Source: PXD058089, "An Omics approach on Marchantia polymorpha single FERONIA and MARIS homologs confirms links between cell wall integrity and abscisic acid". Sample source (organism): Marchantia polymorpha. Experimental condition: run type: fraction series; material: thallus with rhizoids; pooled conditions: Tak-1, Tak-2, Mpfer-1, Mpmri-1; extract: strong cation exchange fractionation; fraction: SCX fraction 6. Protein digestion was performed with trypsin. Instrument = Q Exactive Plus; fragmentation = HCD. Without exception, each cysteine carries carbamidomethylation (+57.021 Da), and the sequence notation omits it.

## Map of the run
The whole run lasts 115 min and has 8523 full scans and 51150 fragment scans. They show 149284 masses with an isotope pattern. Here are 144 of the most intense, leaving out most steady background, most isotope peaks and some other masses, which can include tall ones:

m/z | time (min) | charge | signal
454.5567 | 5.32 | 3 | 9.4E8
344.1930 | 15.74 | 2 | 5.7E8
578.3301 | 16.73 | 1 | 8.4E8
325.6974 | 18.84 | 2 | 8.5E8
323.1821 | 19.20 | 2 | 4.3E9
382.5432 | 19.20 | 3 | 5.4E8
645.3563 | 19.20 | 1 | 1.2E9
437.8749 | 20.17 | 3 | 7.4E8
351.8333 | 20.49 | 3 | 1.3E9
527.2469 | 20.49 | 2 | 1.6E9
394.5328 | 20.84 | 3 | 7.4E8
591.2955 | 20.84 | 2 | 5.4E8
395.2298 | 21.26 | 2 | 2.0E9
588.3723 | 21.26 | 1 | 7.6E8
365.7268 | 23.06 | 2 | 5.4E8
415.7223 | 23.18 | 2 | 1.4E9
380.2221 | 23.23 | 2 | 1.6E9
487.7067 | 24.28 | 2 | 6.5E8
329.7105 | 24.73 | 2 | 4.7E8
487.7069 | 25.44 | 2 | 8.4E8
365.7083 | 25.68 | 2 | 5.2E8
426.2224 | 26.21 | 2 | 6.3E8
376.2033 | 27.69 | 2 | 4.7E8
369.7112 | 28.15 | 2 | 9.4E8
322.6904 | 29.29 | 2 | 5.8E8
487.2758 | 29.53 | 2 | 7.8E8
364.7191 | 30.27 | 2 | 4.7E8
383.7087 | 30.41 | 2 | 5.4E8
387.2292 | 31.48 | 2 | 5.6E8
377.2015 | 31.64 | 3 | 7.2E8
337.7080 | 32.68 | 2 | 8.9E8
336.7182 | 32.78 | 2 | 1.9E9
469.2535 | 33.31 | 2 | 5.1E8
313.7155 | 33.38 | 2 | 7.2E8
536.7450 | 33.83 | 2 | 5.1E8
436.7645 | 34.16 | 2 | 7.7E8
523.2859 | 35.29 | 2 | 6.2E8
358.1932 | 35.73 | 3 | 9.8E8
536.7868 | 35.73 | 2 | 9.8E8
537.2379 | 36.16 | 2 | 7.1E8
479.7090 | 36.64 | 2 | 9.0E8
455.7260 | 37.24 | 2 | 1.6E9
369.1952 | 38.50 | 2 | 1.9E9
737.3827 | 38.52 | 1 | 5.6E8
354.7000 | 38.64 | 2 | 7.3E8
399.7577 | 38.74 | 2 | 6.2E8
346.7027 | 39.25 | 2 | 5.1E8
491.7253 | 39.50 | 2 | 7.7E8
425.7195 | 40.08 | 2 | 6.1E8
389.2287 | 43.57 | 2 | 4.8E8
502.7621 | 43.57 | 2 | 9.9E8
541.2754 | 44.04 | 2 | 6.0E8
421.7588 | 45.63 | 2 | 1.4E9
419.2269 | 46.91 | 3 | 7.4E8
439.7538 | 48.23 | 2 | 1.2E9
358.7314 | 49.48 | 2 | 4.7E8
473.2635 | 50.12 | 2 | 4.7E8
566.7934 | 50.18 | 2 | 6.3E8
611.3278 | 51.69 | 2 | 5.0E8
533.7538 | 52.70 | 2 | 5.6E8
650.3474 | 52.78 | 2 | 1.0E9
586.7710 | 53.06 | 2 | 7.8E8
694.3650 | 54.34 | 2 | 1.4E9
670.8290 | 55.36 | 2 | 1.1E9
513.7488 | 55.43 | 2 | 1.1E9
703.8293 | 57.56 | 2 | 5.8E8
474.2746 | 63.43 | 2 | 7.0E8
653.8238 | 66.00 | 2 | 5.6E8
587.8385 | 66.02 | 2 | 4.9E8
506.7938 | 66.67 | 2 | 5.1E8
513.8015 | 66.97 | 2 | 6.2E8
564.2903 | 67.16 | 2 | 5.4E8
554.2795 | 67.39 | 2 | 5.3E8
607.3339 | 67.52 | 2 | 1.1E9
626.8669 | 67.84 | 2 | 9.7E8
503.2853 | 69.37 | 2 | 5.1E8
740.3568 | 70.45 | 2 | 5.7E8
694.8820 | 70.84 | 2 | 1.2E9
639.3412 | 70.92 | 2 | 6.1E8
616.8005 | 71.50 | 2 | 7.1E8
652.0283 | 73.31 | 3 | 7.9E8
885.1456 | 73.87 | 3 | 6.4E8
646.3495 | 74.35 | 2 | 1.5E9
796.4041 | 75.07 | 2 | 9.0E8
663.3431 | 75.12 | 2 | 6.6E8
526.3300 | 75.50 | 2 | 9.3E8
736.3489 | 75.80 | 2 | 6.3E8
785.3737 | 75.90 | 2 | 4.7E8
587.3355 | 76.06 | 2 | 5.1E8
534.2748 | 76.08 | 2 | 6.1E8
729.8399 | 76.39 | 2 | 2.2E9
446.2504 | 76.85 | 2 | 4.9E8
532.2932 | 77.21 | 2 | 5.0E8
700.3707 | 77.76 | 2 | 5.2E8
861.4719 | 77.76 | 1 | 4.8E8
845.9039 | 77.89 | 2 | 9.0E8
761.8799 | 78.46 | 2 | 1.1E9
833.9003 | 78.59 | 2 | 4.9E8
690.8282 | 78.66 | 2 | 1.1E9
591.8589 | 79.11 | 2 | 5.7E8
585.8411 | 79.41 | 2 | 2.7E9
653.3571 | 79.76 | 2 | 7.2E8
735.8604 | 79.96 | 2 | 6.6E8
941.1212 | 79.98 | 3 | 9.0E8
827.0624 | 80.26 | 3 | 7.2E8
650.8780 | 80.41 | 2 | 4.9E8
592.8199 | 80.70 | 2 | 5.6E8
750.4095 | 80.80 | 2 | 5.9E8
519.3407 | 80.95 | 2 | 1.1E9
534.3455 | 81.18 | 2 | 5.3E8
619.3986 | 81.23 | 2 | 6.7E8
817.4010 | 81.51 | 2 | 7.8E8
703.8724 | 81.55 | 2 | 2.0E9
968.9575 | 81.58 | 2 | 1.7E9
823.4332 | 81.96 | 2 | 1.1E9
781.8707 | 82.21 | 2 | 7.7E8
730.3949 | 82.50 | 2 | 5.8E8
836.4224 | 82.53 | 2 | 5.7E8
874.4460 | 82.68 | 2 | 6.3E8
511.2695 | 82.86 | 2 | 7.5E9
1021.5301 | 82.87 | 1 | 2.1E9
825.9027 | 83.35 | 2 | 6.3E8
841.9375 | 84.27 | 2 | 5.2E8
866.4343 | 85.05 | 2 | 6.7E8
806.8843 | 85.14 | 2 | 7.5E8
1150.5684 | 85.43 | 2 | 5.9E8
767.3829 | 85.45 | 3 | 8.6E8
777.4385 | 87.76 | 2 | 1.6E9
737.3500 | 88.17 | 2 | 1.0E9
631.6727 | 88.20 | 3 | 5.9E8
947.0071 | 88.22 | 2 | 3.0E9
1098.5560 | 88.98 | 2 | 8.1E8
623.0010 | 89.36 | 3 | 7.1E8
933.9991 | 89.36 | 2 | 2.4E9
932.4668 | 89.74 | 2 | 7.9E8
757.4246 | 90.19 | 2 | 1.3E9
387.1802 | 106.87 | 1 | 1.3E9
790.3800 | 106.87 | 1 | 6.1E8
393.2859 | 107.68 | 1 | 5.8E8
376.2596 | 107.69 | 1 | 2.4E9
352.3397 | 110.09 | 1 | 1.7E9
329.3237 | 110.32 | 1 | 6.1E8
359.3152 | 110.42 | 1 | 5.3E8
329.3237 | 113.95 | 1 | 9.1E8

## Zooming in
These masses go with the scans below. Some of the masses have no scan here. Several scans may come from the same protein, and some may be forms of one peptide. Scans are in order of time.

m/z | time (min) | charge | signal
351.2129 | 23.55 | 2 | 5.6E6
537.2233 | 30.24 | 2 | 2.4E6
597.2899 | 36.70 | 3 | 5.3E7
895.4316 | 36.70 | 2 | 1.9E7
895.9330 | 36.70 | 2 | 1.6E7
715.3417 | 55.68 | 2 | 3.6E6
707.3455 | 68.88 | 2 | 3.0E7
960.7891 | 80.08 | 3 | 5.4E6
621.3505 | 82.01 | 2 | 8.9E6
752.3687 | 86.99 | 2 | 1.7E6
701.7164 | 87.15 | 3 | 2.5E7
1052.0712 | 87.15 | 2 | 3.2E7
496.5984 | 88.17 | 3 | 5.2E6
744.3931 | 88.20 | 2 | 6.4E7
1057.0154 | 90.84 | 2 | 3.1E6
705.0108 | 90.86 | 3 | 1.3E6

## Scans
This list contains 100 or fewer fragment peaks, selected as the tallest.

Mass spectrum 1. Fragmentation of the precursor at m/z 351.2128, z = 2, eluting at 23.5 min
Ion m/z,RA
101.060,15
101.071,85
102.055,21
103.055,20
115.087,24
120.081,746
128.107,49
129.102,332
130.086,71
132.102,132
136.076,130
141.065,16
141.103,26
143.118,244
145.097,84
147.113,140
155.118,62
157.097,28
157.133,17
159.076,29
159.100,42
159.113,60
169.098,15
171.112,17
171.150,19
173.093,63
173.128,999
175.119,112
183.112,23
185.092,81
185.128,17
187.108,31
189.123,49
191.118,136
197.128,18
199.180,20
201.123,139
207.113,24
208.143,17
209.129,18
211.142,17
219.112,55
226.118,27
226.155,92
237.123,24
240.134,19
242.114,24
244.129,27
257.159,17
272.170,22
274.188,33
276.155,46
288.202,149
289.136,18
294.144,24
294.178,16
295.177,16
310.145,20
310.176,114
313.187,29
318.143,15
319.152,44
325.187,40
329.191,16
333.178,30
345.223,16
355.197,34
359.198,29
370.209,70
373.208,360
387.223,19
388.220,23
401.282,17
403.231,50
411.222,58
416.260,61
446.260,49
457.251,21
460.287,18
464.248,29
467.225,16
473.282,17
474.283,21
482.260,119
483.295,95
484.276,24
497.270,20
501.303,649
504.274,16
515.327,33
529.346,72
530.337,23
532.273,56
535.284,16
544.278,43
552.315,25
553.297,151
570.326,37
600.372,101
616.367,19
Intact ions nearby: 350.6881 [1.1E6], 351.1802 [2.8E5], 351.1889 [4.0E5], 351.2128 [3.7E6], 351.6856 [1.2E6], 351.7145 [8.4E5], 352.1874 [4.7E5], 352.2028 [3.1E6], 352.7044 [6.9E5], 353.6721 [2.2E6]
Ions assigned: {"a2+": 173.13, "y5+": 501.30, "y4+": 373.21, "b6-NH3+": 553.30, "b2+": 201.12, "y1+": 132.10, "y6+": 600.37, "y5-H2O+": 483.30, "internal KPSG": 370.21, "y2+": 189.12, "y3+": 276.16, "b6+": 570.33, "y4-H2O+": 355.20, "internal KPS": 313.19, "b6-H2O+": 552.32, "internal PSG": 242.11, "y5-NH3+": 484.28, "b2-H2O+": 183.11, "y2-H2O+": 171.11, "internal KPS-H2O": 295.18}
What it could be:
1. TVKPSGL, very high

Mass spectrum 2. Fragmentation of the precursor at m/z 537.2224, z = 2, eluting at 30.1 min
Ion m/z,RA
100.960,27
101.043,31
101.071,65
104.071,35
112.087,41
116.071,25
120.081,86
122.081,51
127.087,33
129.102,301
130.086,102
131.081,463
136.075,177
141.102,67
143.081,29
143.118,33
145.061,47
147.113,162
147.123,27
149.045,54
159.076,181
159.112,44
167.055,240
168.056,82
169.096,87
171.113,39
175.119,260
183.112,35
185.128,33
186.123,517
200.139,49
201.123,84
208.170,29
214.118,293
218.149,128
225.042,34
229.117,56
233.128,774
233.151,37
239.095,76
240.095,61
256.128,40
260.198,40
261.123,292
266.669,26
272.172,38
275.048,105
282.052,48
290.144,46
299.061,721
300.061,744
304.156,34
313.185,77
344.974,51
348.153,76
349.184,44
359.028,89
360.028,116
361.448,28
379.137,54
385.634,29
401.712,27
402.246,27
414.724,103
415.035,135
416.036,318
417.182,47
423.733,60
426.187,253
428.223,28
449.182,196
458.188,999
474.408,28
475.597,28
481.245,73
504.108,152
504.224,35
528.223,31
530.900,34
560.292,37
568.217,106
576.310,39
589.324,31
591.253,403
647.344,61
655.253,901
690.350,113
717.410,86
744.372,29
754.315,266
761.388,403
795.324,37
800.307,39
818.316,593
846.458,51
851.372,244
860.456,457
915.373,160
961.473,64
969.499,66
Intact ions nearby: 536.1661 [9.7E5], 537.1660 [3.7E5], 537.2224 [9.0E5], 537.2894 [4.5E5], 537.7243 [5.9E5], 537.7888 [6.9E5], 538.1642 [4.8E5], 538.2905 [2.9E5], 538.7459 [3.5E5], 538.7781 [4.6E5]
Ions assigned: {"y7++": 458.19, "y5+": 655.25, "y6+": 818.32, "a2+": 131.08, "y5-CH4SO+": 591.25, "y6-CH4SO+": 754.32, "y1+": 175.12, "y7-CH4SO++": 426.19, "y7-CH4SO+": 851.37, "y7-H2O++": 449.18, "b2+": 159.08, "Y immonium": 136.08, "y7+": 915.37, "y4+": 568.22, "internal PYS": 348.15, "y2+": 290.14, "R-NH3 immonium": 112.09, "b3+": 256.13, "y6-H2O+": 800.31, "y4-CH4SO+": 504.22, "precursor-H2O++": 528.22}
What it could be:
1. SAPYSMM[Oxidation]DR, low
2. SAPYSM[Oxidation]MDR, very low
Too few site-determining ions to place the modification firmly.
Another precursor seems to contribute: NVVANNLSSR/2 at m/z 537.29, with b2+ 214.12, b3+ 313.19, y3+ 349.18, y5+ 576.31, y6+ 690.35, y7+ 761.39, y8+ 860.46

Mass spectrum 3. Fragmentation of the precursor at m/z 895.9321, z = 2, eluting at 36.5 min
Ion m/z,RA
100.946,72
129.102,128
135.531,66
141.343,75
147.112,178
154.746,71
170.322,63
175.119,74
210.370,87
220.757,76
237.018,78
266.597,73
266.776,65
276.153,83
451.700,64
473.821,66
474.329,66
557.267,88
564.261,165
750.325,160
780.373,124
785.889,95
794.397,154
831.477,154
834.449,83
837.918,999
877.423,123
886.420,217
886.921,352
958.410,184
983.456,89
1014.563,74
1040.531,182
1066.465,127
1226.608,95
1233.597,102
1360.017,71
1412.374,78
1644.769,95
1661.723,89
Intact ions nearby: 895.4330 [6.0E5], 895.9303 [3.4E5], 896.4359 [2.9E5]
Ions assigned: {"y17++": 837.92, "precursor-NH3++": 886.92, "precursor-H2O++": 886.42, "b10+": 1040.53, "y1+": 147.11, "y6+": 564.26, "y8+": 750.33, "y16++": 794.40, "y1-H2O+": 129.10, "y13+": 1233.60, "y16-NH3++": 785.89, "b12+": 1226.61, "b5+": 557.27, "y2+": 276.15}
What it could be:
1. DSPTRPSSLVGESGGSEK as its M+1 isotope, high

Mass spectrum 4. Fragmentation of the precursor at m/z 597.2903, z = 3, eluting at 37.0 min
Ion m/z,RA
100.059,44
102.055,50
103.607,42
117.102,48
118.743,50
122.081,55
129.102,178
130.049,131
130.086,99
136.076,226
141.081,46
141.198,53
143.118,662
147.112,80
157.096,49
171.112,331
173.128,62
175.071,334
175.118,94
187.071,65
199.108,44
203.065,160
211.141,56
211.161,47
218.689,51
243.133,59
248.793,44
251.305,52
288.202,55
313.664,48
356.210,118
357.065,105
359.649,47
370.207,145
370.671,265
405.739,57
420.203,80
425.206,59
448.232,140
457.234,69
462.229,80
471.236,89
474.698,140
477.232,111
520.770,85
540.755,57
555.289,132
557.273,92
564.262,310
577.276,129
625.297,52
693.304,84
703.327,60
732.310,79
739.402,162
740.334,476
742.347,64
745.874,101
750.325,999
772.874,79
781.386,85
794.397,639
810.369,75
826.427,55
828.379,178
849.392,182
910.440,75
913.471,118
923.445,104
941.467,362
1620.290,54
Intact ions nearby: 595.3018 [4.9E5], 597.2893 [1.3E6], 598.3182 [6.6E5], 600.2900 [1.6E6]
Ions assigned: {"y8+": 750.33, "y16++": 794.40, "b9+": 941.47, "a2+": 175.07, "internal PT-CO": 171.11, "y6+": 564.26, "y9+": 849.39, "b8+": 828.38, "y1-H2O+": 129.10, "b2+": 203.07, "a9+": 913.47, "y5+": 477.23, "b9-H2O+": 923.45, "y15++": 745.87, "y1-NH3+": 130.09, "b5+": 557.27, "b9++": 471.24, "b10++": 520.77, "y7+": 693.30, "y1+": 147.11, "b9-H2O++": 462.23, "y4+": 420.20, "y8-H2O+": 732.31, "b8-H2O+": 810.37, "internal GE": 187.07, "E immonium": 102.06, "internal VG": 157.10, "internal PT": 199.11}
What it could be:
1. DSPTRPSSLVGESGGSEK, very high

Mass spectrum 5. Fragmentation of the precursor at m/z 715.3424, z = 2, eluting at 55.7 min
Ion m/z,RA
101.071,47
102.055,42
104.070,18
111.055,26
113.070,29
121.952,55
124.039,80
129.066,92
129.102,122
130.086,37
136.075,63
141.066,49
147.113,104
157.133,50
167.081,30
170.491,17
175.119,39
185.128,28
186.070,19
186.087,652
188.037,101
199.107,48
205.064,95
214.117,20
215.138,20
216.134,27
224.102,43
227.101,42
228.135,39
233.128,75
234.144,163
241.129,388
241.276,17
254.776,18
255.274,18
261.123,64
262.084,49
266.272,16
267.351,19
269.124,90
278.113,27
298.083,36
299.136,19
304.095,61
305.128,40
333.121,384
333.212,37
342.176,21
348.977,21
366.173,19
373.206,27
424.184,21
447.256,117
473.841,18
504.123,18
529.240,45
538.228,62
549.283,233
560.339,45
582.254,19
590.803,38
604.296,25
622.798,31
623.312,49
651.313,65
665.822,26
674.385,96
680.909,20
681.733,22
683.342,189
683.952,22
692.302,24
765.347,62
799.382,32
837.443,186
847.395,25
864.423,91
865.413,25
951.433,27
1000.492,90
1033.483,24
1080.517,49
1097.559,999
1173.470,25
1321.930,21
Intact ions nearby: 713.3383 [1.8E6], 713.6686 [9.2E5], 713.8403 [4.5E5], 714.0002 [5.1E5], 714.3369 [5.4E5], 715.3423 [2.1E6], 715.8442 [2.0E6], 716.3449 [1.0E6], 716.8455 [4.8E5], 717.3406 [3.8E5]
Ions assigned: {"y9+": 1097.56, "b3+": 186.09, "b4+": 333.12, "y9++": 549.28, "precursor-CH4SO++": 683.34, "y7+": 837.44, "y2+": 234.14, "y1-H2O+": 129.10, "y4+": 447.26, "y1+": 147.11, "y6+": 674.39, "internal GM[Oxidation]": 205.06, "b2+": 129.07, "b4-CH4SO+": 269.12, "internal PY-CO": 233.13, "y11++": 651.31, "internal PY": 261.12, "Y immonium": 136.08, "internal PYYN": 538.23, "a2+": 101.07, "b6-CH4SO+": 529.24, "y5+": 560.34, "a4+": 305.13, "internal NI": 228.14, "y10-CH4SO++": 590.80, "y3+": 333.21, "y1-NH3+": 130.09, "y10++": 622.80, "y2-H2O+": 216.13, "internal YN": 278.11, "b2-H2O+": 111.06, "b7-CH4SO+": 692.30, "internal NIN": 342.18, "internal PYY": 424.18, "internal NV": 214.12, "b5-CH4SO+": 366.17}
What it could be:
1. GAGM[Oxidation]PYYNINVSK, very high

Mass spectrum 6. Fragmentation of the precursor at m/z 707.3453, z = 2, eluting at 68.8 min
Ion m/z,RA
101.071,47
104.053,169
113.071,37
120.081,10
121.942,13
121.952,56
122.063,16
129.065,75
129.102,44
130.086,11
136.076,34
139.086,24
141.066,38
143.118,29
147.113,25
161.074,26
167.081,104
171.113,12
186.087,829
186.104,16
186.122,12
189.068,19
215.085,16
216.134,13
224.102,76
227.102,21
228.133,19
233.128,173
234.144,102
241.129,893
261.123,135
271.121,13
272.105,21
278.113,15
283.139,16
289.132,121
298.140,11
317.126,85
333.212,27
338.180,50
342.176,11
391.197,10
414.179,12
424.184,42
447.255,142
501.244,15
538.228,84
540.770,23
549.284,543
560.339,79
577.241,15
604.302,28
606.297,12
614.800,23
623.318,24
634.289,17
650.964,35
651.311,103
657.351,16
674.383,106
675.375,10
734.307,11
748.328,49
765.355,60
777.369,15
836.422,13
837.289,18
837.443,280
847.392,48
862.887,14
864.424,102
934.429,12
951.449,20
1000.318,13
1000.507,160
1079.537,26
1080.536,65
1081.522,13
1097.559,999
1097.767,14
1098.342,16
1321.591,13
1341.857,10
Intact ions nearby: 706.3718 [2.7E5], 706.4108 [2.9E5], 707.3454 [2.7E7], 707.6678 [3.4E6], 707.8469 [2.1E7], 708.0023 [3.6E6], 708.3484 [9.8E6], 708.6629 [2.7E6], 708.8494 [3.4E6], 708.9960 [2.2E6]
Compared with scan 5, this peptide measures about 15.99 Da lighter. The peaks in common include that scan's y2+, y3+, y4+, y5+, y6+, y7+, y9+ and y9++. Moved by the same mass, divided by the ion's charge: that scan's b4+ to 317.13, y10++ to 614.80.
Ions assigned: {"y9+": 1097.56, "b3+": 186.09, "y9++": 549.28, "y7+": 837.44, "internal PY-CO": 233.13, "M immonium": 104.05, "y8+": 1000.51, "y4+": 447.26, "internal PY": 261.12, "a4+": 289.13, "y6+": 674.38, "internal PYYNI": 651.31, "y2+": 234.14, "b4+": 317.13, "internal PYYN": 538.23, "y5+": 560.34, "b2+": 129.07, "y9-NH3+": 1080.54, "internal PYYNIN": 765.36, "a2+": 101.07, "y1-H2O+": 129.10, "internal PYY": 424.18, "Y immonium": 136.08, "y3+": 333.21, "internal GM-CO": 161.07, "y1+": 147.11, "y9-NH3++": 540.77, "y10++": 614.80, "internal GM": 189.07, "internal NI": 228.13, "y6-NH3+": 657.35, "internal YN": 278.11, "b6+": 577.24, "y2-H2O+": 216.13, "b5+": 414.18, "internal NIN": 342.18, "y1-NH3+": 130.09, "internal YNI": 391.20}
What it could be:
1. GAGMPYYNINVSK, very high

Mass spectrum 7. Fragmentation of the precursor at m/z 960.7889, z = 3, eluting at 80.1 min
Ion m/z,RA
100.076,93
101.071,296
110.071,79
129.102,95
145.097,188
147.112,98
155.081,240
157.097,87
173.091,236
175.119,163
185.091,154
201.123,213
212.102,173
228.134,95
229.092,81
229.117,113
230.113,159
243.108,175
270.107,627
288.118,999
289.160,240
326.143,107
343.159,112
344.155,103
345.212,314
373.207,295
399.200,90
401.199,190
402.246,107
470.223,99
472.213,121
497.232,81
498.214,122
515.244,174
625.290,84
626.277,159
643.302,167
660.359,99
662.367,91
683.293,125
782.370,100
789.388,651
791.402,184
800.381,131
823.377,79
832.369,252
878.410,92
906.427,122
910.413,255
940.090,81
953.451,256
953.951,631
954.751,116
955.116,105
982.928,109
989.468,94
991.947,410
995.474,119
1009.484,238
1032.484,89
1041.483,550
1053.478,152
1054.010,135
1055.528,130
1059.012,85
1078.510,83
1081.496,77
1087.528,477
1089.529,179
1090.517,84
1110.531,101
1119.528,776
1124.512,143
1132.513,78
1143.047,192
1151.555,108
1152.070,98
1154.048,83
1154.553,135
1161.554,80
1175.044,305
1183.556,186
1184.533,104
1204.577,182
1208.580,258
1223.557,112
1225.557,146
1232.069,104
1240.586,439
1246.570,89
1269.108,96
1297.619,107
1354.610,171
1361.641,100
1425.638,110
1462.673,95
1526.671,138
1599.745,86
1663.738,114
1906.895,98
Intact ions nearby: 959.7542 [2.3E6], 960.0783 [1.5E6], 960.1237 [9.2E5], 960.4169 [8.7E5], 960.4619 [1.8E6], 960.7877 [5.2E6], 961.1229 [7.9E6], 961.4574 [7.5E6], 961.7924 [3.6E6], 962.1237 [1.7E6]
Ions assigned: {"b3+": 288.12, "y20++": 1119.53, "b3-H2O+": 270.11, "y18++": 1041.48, "y20-CH4SO++": 1087.53, "y22++": 1240.59, "y17++": 991.95, "y21-NH3++": 1175.04, "Q immonium": 101.07, "a4+": 373.21, "y22-CH4SO++": 1208.58, "y16++": 910.41, "y14++": 832.37, "y2+": 289.16, "b2-H2O+": 155.08, "y18-CH4SO++": 1009.48, "b2+": 173.09, "internal DL-CO": 201.12, "b4+": 401.20, "a2+": 145.10, "y21++": 1183.56, "y6+": 791.40, "internal NQ": 243.11, "b5+": 515.24, "y11+": 1354.61, "b6+": 643.30, "y1+": 175.12, "b6-NH3+": 626.28, "y8+": 1053.48, "y10+": 1225.56, "y9+": 1124.51, "y13+": 1526.67, "b7-NH3+": 683.29, "b5-NH3+": 498.21, "y7+": 906.43, "y14+": 1663.74, "internal DL": 229.12, "internal DLN": 343.16, "y12+": 1425.64, "y17-H2O++": 982.93, "y21-CH4SO++": 1151.56, "y3+": 402.25, "precursor-NH3+++": 955.12, "y22-NH3++": 1232.07, "y20-H2O++": 1110.53, "y12-CH4SO+": 1361.64, "b8-NH3+": 782.37, "internal LN": 228.13, "internal GV-CO": 129.10, "y13-CH4SO+": 1462.67, "y8-CH4SO+": 989.47, "y5+": 662.37, "internal NQGV": 399.20, "y18-H2O++": 1032.48, "internal GV": 157.10, "y14-CH4SO+": 1599.75, "b6-H2O+": 625.29, "b5-H2O+": 497.23, "y10-CH4SO+": 1161.55, "H immonium": 110.07, "y14-H2O++": 823.38}
What it could be:
1. ATDLNQGVVYGVHTAETAM[Oxidation]DEM[Oxidation]LINR, very high

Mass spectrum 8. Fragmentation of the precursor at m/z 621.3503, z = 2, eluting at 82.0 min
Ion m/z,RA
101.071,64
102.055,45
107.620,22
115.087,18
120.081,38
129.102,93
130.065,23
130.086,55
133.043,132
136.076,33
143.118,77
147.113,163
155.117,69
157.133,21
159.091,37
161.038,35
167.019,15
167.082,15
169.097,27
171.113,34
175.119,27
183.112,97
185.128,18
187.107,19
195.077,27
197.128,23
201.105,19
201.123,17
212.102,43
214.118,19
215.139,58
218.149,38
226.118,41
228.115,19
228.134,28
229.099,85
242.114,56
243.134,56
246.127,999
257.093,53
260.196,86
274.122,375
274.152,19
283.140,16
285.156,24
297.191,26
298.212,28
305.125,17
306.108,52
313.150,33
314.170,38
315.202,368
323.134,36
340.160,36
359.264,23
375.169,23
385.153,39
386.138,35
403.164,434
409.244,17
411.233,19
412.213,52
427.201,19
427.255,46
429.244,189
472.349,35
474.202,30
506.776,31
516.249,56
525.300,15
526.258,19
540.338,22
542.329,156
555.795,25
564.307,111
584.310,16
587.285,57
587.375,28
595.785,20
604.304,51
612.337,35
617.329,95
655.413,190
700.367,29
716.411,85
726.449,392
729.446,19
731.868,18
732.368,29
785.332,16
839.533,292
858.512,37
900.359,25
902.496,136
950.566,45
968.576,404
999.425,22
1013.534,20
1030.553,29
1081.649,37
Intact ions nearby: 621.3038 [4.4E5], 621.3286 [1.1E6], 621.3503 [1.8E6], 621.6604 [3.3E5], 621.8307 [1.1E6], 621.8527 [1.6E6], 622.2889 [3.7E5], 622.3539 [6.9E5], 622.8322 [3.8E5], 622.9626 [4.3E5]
Ions assigned: {"a2+": 246.13, "b3+": 403.16, "y9+": 968.58, "y7+": 726.45, "b2+": 274.12, "y3+": 315.20, "y8+": 839.53, "y6+": 655.41, "y4+": 429.24, "y1+": 147.11, "y5+": 542.33, "a1+": 133.04, "y1-H2O+": 129.10, "internal LE-CO": 215.14, "b5+": 587.29, "b4+": 516.25, "internal LE": 243.13, "y1-NH3+": 130.09, "internal LELA": 427.26, "E immonium": 102.06, "y9-H2O+": 950.57, "internal NP": 212.10, "b3-H2O+": 385.15, "internal ELA": 314.17, "y2+": 218.15, "y10+": 1081.65, "precursor-H2O++": 612.34, "b6+": 700.37, "internal LN": 228.13, "internal LAI": 298.21, "internal PA": 169.10, "y3-H2O+": 297.19, "a3+": 375.17, "internal LA-CO": 157.13, "y4-H2O+": 411.23, "internal LA": 185.13, "y2-NH3+": 201.12, "internal NPA": 283.14, "y5-NH3+": 525.30}
What it could be:
1. CLELAILNPAK, very high

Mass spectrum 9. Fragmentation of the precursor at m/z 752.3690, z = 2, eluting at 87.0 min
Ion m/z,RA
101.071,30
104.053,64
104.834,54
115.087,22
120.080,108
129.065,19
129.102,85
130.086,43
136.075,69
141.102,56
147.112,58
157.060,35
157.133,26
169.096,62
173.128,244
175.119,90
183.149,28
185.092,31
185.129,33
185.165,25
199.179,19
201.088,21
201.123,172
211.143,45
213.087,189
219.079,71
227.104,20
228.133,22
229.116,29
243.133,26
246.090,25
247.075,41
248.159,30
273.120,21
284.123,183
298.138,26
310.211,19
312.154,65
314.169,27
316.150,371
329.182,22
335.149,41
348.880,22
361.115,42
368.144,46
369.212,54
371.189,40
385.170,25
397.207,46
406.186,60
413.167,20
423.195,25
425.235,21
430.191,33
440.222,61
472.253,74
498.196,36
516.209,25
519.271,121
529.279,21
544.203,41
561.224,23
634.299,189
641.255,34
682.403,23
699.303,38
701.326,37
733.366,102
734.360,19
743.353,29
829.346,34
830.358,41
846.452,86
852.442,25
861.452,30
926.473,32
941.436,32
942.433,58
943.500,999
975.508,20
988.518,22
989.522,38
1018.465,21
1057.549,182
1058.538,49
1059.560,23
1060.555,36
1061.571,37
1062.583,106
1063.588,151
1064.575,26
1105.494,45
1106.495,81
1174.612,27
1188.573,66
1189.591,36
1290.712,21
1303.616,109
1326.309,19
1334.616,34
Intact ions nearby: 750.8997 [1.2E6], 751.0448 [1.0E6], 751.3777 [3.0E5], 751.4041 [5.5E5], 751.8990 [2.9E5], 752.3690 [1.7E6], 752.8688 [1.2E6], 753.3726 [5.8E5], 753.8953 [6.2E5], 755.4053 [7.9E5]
Ions assigned: {"y8+": 943.50, "b3+": 316.15, "a2+": 173.13, "y5+": 634.30, "y9+": 1057.55, "b2+": 201.12, "y4+": 519.27, "y11+": 1303.62, "y6+": 733.37, "y1+": 175.12, "y7+": 846.45, "y8++": 472.25, "internal DM-CO": 219.08, "y10+": 1188.57, "M immonium": 104.05, "y3+": 406.19, "internal PL": 211.14, "internal DMN": 361.12, "b5-NH3+": 544.20, "y2+": 335.15, "internal DM": 247.08, "b6-NH3+": 641.26, "internal LA": 185.13, "y8-NH3+": 926.47, "internal LD": 229.12, "precursor-H2O++": 743.35, "internal PL-CO": 183.15, "internal LA-CO": 157.13, "b3-H2O+": 298.14, "internal MN": 246.09, "b5+": 561.22, "y9++": 529.28, "internal PLV": 310.21}
What it could be:
1. SLDMNPLVDLACR, very high

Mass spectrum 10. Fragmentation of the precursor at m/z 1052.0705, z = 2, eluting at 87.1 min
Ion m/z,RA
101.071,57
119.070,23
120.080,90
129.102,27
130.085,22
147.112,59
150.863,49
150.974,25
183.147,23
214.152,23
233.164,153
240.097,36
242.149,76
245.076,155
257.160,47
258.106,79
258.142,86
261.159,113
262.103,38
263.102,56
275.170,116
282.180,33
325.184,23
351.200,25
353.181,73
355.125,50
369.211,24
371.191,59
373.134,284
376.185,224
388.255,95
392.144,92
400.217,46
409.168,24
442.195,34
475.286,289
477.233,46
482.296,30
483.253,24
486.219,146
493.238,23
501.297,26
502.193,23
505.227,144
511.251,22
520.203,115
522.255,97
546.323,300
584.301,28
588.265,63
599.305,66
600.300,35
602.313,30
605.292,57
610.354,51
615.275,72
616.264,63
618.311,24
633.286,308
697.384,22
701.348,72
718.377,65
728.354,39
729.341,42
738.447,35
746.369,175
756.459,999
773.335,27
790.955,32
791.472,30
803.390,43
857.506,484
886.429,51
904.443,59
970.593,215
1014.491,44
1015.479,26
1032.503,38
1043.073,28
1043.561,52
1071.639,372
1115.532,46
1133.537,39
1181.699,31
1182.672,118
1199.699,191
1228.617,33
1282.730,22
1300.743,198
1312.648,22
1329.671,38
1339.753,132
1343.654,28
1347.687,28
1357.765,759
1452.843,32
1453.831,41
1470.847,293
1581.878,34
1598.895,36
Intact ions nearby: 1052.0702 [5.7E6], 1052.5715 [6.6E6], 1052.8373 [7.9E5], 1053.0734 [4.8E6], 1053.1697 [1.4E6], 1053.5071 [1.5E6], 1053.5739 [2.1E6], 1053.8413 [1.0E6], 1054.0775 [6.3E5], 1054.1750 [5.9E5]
Ions assigned: {"y7+": 756.46, "y13+": 1357.77, "y8+": 857.51, "y10+": 1071.64, "b5+": 633.29, "y5+": 546.32, "y14+": 1470.85, "y4+": 475.29, "internal DEQ": 373.13, "b3+": 376.19, "y9+": 970.59, "y12+": 1300.74, "y11+": 1199.70, "b6+": 746.37, "internal DE": 245.08, "a2+": 233.16, "internal DEQL": 486.22, "b4+": 505.23, "y13-H2O+": 1339.75, "y11-NH3+": 1182.67, "y2+": 275.17, "internal FDEQ": 520.20, "b2+": 261.16, "y3+": 388.26, "internal FDE": 392.14, "F immonium": 120.08, "y2-NH3+": 258.14, "internal EQ": 258.11, "internal QL": 242.15, "internal EQL-H2O": 353.18, "b5-H2O+": 615.28, "a6+": 718.38, "b5-NH3+": 616.26, "y1+": 147.11, "b8+": 904.44, "internal EQL": 371.19, "Q immonium": 101.07, "a5+": 605.29, "internal FD": 263.10, "precursor-NH3++": 1043.56, "internal PIASLQ": 610.35, "b8-H2O+": 886.43, "internal DEQ-H2O": 355.13, "y2-H2O+": 257.16, "b10-H2O+": 1115.53, "a4+": 477.23, "internal QLGT": 400.22, "b9-H2O+": 1014.49, "b7+": 803.39, "b6-NH3+": 729.34, "y14-NH3+": 1453.83, "b6-H2O+": 728.35, "b10+": 1133.54, "b9+": 1032.50, "b12-H2O+": 1329.67, "y15+": 1598.90, "internal EQ-H2O": 240.10, "y7-H2O+": 738.45, "y15-NH3+": 1581.88, "internal PIA": 282.18, "b11-H2O+": 1228.62, "y15-H2O++": 790.96, "y14-H2O+": 1452.84, "internal PIASL": 482.30, "y1-H2O+": 129.10, "b9-NH3+": 1015.48, "internal PIAS": 369.21, "internal QL-CO": 214.15, "y12-H2O+": 1282.73, "y1-NH3+": 130.09}
What it could be:
1. LFDEQLGTQTLTPIASLQK, very high

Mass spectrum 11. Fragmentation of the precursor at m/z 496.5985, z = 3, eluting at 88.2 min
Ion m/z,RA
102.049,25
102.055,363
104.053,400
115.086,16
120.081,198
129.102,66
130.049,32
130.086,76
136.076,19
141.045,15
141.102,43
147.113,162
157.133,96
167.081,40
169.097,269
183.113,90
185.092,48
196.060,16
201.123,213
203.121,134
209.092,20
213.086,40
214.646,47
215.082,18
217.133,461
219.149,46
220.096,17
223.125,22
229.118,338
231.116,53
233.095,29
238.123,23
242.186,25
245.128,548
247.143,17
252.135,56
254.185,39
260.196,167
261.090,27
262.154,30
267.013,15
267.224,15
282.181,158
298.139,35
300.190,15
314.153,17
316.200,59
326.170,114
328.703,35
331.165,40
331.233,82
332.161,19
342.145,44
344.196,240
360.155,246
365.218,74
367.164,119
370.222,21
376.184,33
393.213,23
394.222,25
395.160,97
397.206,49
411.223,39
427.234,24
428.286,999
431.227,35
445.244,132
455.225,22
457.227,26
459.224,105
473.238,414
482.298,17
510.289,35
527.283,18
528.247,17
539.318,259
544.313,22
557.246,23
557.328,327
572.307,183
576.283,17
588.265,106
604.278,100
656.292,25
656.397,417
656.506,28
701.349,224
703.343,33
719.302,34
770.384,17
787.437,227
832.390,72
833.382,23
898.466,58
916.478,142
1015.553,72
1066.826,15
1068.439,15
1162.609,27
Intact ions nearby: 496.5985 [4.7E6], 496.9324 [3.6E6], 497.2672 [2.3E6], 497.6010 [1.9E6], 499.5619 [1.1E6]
Ions assigned: {"y4+": 428.29, "internal PF": 245.13, "internal PF-CO": 217.13, "y6+": 656.40, "b4+": 473.24, "M immonium": 104.05, "E immonium": 102.06, "b2+": 229.12, "y5+": 557.33, "internal PA": 169.10, "y5-H2O+": 539.32, "internal DPF": 360.16, "internal PFV": 344.20, "y7+": 787.44, "b6+": 701.35, "a2+": 201.12, "F immonium": 120.08, "b5+": 572.31, "y2+": 260.20, "y1+": 147.11, "internal PAI": 282.18, "y8+": 916.48, "internal MV-CO": 203.12, "a4+": 445.24, "b3+": 326.17, "internal DPFV": 459.22, "internal PFVEM": 604.28, "y3+": 331.23, "y1-NH3+": 130.09, "b7+": 832.39, "y9+": 1015.55, "y1-H2O+": 129.10, "y8-H2O+": 898.47, "internal MV": 231.12, "internal VEPA": 397.21, "internal DP-CO": 185.09, "y4++": 214.65, "internal FV-CO": 219.15, "internal PA-CO": 141.10, "internal DP": 213.09, "internal EPAI": 411.22, "internal EPA": 298.14, "y6++": 328.70, "internal FVE": 376.18, "internal PFVEMV": 703.34, "internal EM-CO": 233.10, "y10+": 1162.61, "internal EM": 261.09, "y2-H2O+": 242.19, "y7++": 394.22, "b4-H2O+": 455.23, "a5+": 544.31, "internal FV": 247.14}
What it could be:
1. IDPFVEMVEPAIK, very high

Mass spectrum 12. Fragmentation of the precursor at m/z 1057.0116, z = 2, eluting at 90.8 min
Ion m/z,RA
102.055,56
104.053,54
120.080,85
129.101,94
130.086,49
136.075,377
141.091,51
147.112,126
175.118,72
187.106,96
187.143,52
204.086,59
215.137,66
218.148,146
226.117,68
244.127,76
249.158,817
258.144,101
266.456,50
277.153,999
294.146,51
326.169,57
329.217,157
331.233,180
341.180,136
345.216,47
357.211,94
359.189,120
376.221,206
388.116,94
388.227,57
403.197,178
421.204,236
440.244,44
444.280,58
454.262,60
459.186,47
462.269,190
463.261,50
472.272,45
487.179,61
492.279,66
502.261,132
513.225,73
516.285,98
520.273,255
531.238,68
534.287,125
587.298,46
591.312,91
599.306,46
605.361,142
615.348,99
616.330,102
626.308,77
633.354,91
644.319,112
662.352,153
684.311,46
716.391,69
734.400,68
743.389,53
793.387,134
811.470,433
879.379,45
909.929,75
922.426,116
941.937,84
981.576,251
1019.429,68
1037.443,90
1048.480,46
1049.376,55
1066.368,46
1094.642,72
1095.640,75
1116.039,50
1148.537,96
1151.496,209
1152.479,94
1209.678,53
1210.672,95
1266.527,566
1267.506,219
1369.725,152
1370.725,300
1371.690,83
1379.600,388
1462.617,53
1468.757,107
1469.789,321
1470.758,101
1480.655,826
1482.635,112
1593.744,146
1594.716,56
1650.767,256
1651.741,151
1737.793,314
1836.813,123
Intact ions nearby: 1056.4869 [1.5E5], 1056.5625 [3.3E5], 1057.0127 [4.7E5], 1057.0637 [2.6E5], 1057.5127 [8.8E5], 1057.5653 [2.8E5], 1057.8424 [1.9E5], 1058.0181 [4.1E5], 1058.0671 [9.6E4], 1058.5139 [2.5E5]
Ions assigned: {"b2+": 277.15, "y13+": 1480.66, "a2+": 249.16, "y11+": 1266.53, "y12+": 1379.60, "Y immonium": 136.08, "y16+": 1737.79, "y15+": 1650.77, "b5+": 520.27, "y10+": 1151.50, "b3+": 376.22, "y4+": 462.27, "y3+": 331.23, "y6+": 662.35, "b15+": 1651.74, "y14+": 1593.74, "y2+": 218.15, "a6+": 605.36, "y7+": 793.39, "b5-H2O+": 502.26, "y1+": 147.11, "internal SGIT": 359.19, "y8+": 922.43, "internal SGI": 258.14, "b6-H2O+": 615.35, "internal VS": 187.11, "internal IVSG": 357.21, "y1-H2O+": 129.10, "b6+": 633.35, "y5+": 591.31, "y9+": 1037.44, "internal VSG": 244.13, "y17-H2O++": 909.93, "b7-H2O+": 716.39, "internal VSG-H2O": 226.12, "b7+": 734.40, "internal IT": 215.14, "a5+": 492.28, "E immonium": 102.06, "M immonium": 104.05, "internal IT-CO": 187.14, "y1-NH3+": 130.09, "precursor-NH3++": 1048.48}
What it could be:
1. YIVSGITLDNDEMAEMLAK, very high

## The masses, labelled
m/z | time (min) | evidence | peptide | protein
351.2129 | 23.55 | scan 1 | TVKPSGL | NAD-dependent epimerase/dehydratase domain-containing protein (A0A176WNV3)
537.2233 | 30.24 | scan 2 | SAPYSMM[Oxidation]DR (site uncertain) | NAD-dependent epimerase/dehydratase domain-containing protein (A0A176WNV3)
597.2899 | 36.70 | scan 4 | DSPTRPSSLVGESGGSEK | NAD-dependent epimerase/dehydratase domain-containing protein (A0A176WNV3)
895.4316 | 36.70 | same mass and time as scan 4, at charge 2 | DSPTRPSSLVGESGGSEK | NAD-dependent epimerase/dehydratase domain-containing protein (A0A176WNV3)
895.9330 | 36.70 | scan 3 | DSPTRPSSLVGESGGSEK as its M+1 isotope | NAD-dependent epimerase/dehydratase domain-containing protein (A0A176WNV3)
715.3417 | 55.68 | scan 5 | GAGM[Oxidation]PYYNINVSK | NAD-dependent epimerase/dehydratase domain-containing protein (A0A176W0A0)
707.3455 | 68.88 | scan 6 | GAGMPYYNINVSK | NAD-dependent epimerase/dehydratase domain-containing protein (A0A176W0A0)
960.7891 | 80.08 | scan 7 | ATDLNQGVVYGVHTAETAM[Oxidation]DEM[Oxidation]LINR | NAD-dependent epimerase/dehydratase domain-containing protein (A0A176WNV3)
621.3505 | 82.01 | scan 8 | CLELAILNPAK | NAD-dependent epimerase/dehydratase domain-containing protein (A0A176WNV3)
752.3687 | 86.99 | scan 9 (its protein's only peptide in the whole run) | SLDMNPLVDLACR | SKP1 component dimerisation domain-containing protein (A0A176VX57) (rests on one peptide)
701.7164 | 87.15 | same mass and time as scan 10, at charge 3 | LFDEQLGTQTLTPIASLQK | NAD-dependent epimerase/dehydratase domain-containing protein (A0A176WNV3)
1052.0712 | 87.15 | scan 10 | LFDEQLGTQTLTPIASLQK | NAD-dependent epimerase/dehydratase domain-containing protein (A0A176WNV3)
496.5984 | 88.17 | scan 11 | IDPFVEMVEPAIK | NAD-dependent epimerase/dehydratase domain-containing protein (A0A176W0A0)
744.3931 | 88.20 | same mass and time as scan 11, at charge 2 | IDPFVEMVEPAIK | NAD-dependent epimerase/dehydratase domain-containing protein (A0A176W0A0)
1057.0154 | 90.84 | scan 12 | YIVSGITLDNDEMAEMLAK | NAD-dependent epimerase/dehydratase domain-containing protein (A0A176W0A0)
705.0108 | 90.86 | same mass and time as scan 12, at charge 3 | YIVSGITLDNDEMAEMLAK | NAD-dependent epimerase/dehydratase domain-containing protein (A0A176W0A0)

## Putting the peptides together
- Scans 1, 2, 3, 4, 7, 8 and 10: 6 peptides of NAD-dependent epimerase/dehydratase domain-containing protein (AXG93_1757s1090, A0A176WNV3). These scans cover residues 78-95, 132-150, 196-204, 298-323, 368-378 and 485-491 of its 491 residues.
- Scans 5, 6, 11 and 12: 3 peptides of NAD-dependent epimerase/dehydratase domain-containing protein (AXG93_815s1630, A0A176W0A0). These scans cover residues 99-111, 255-273 and 286-298 of its 327 residues.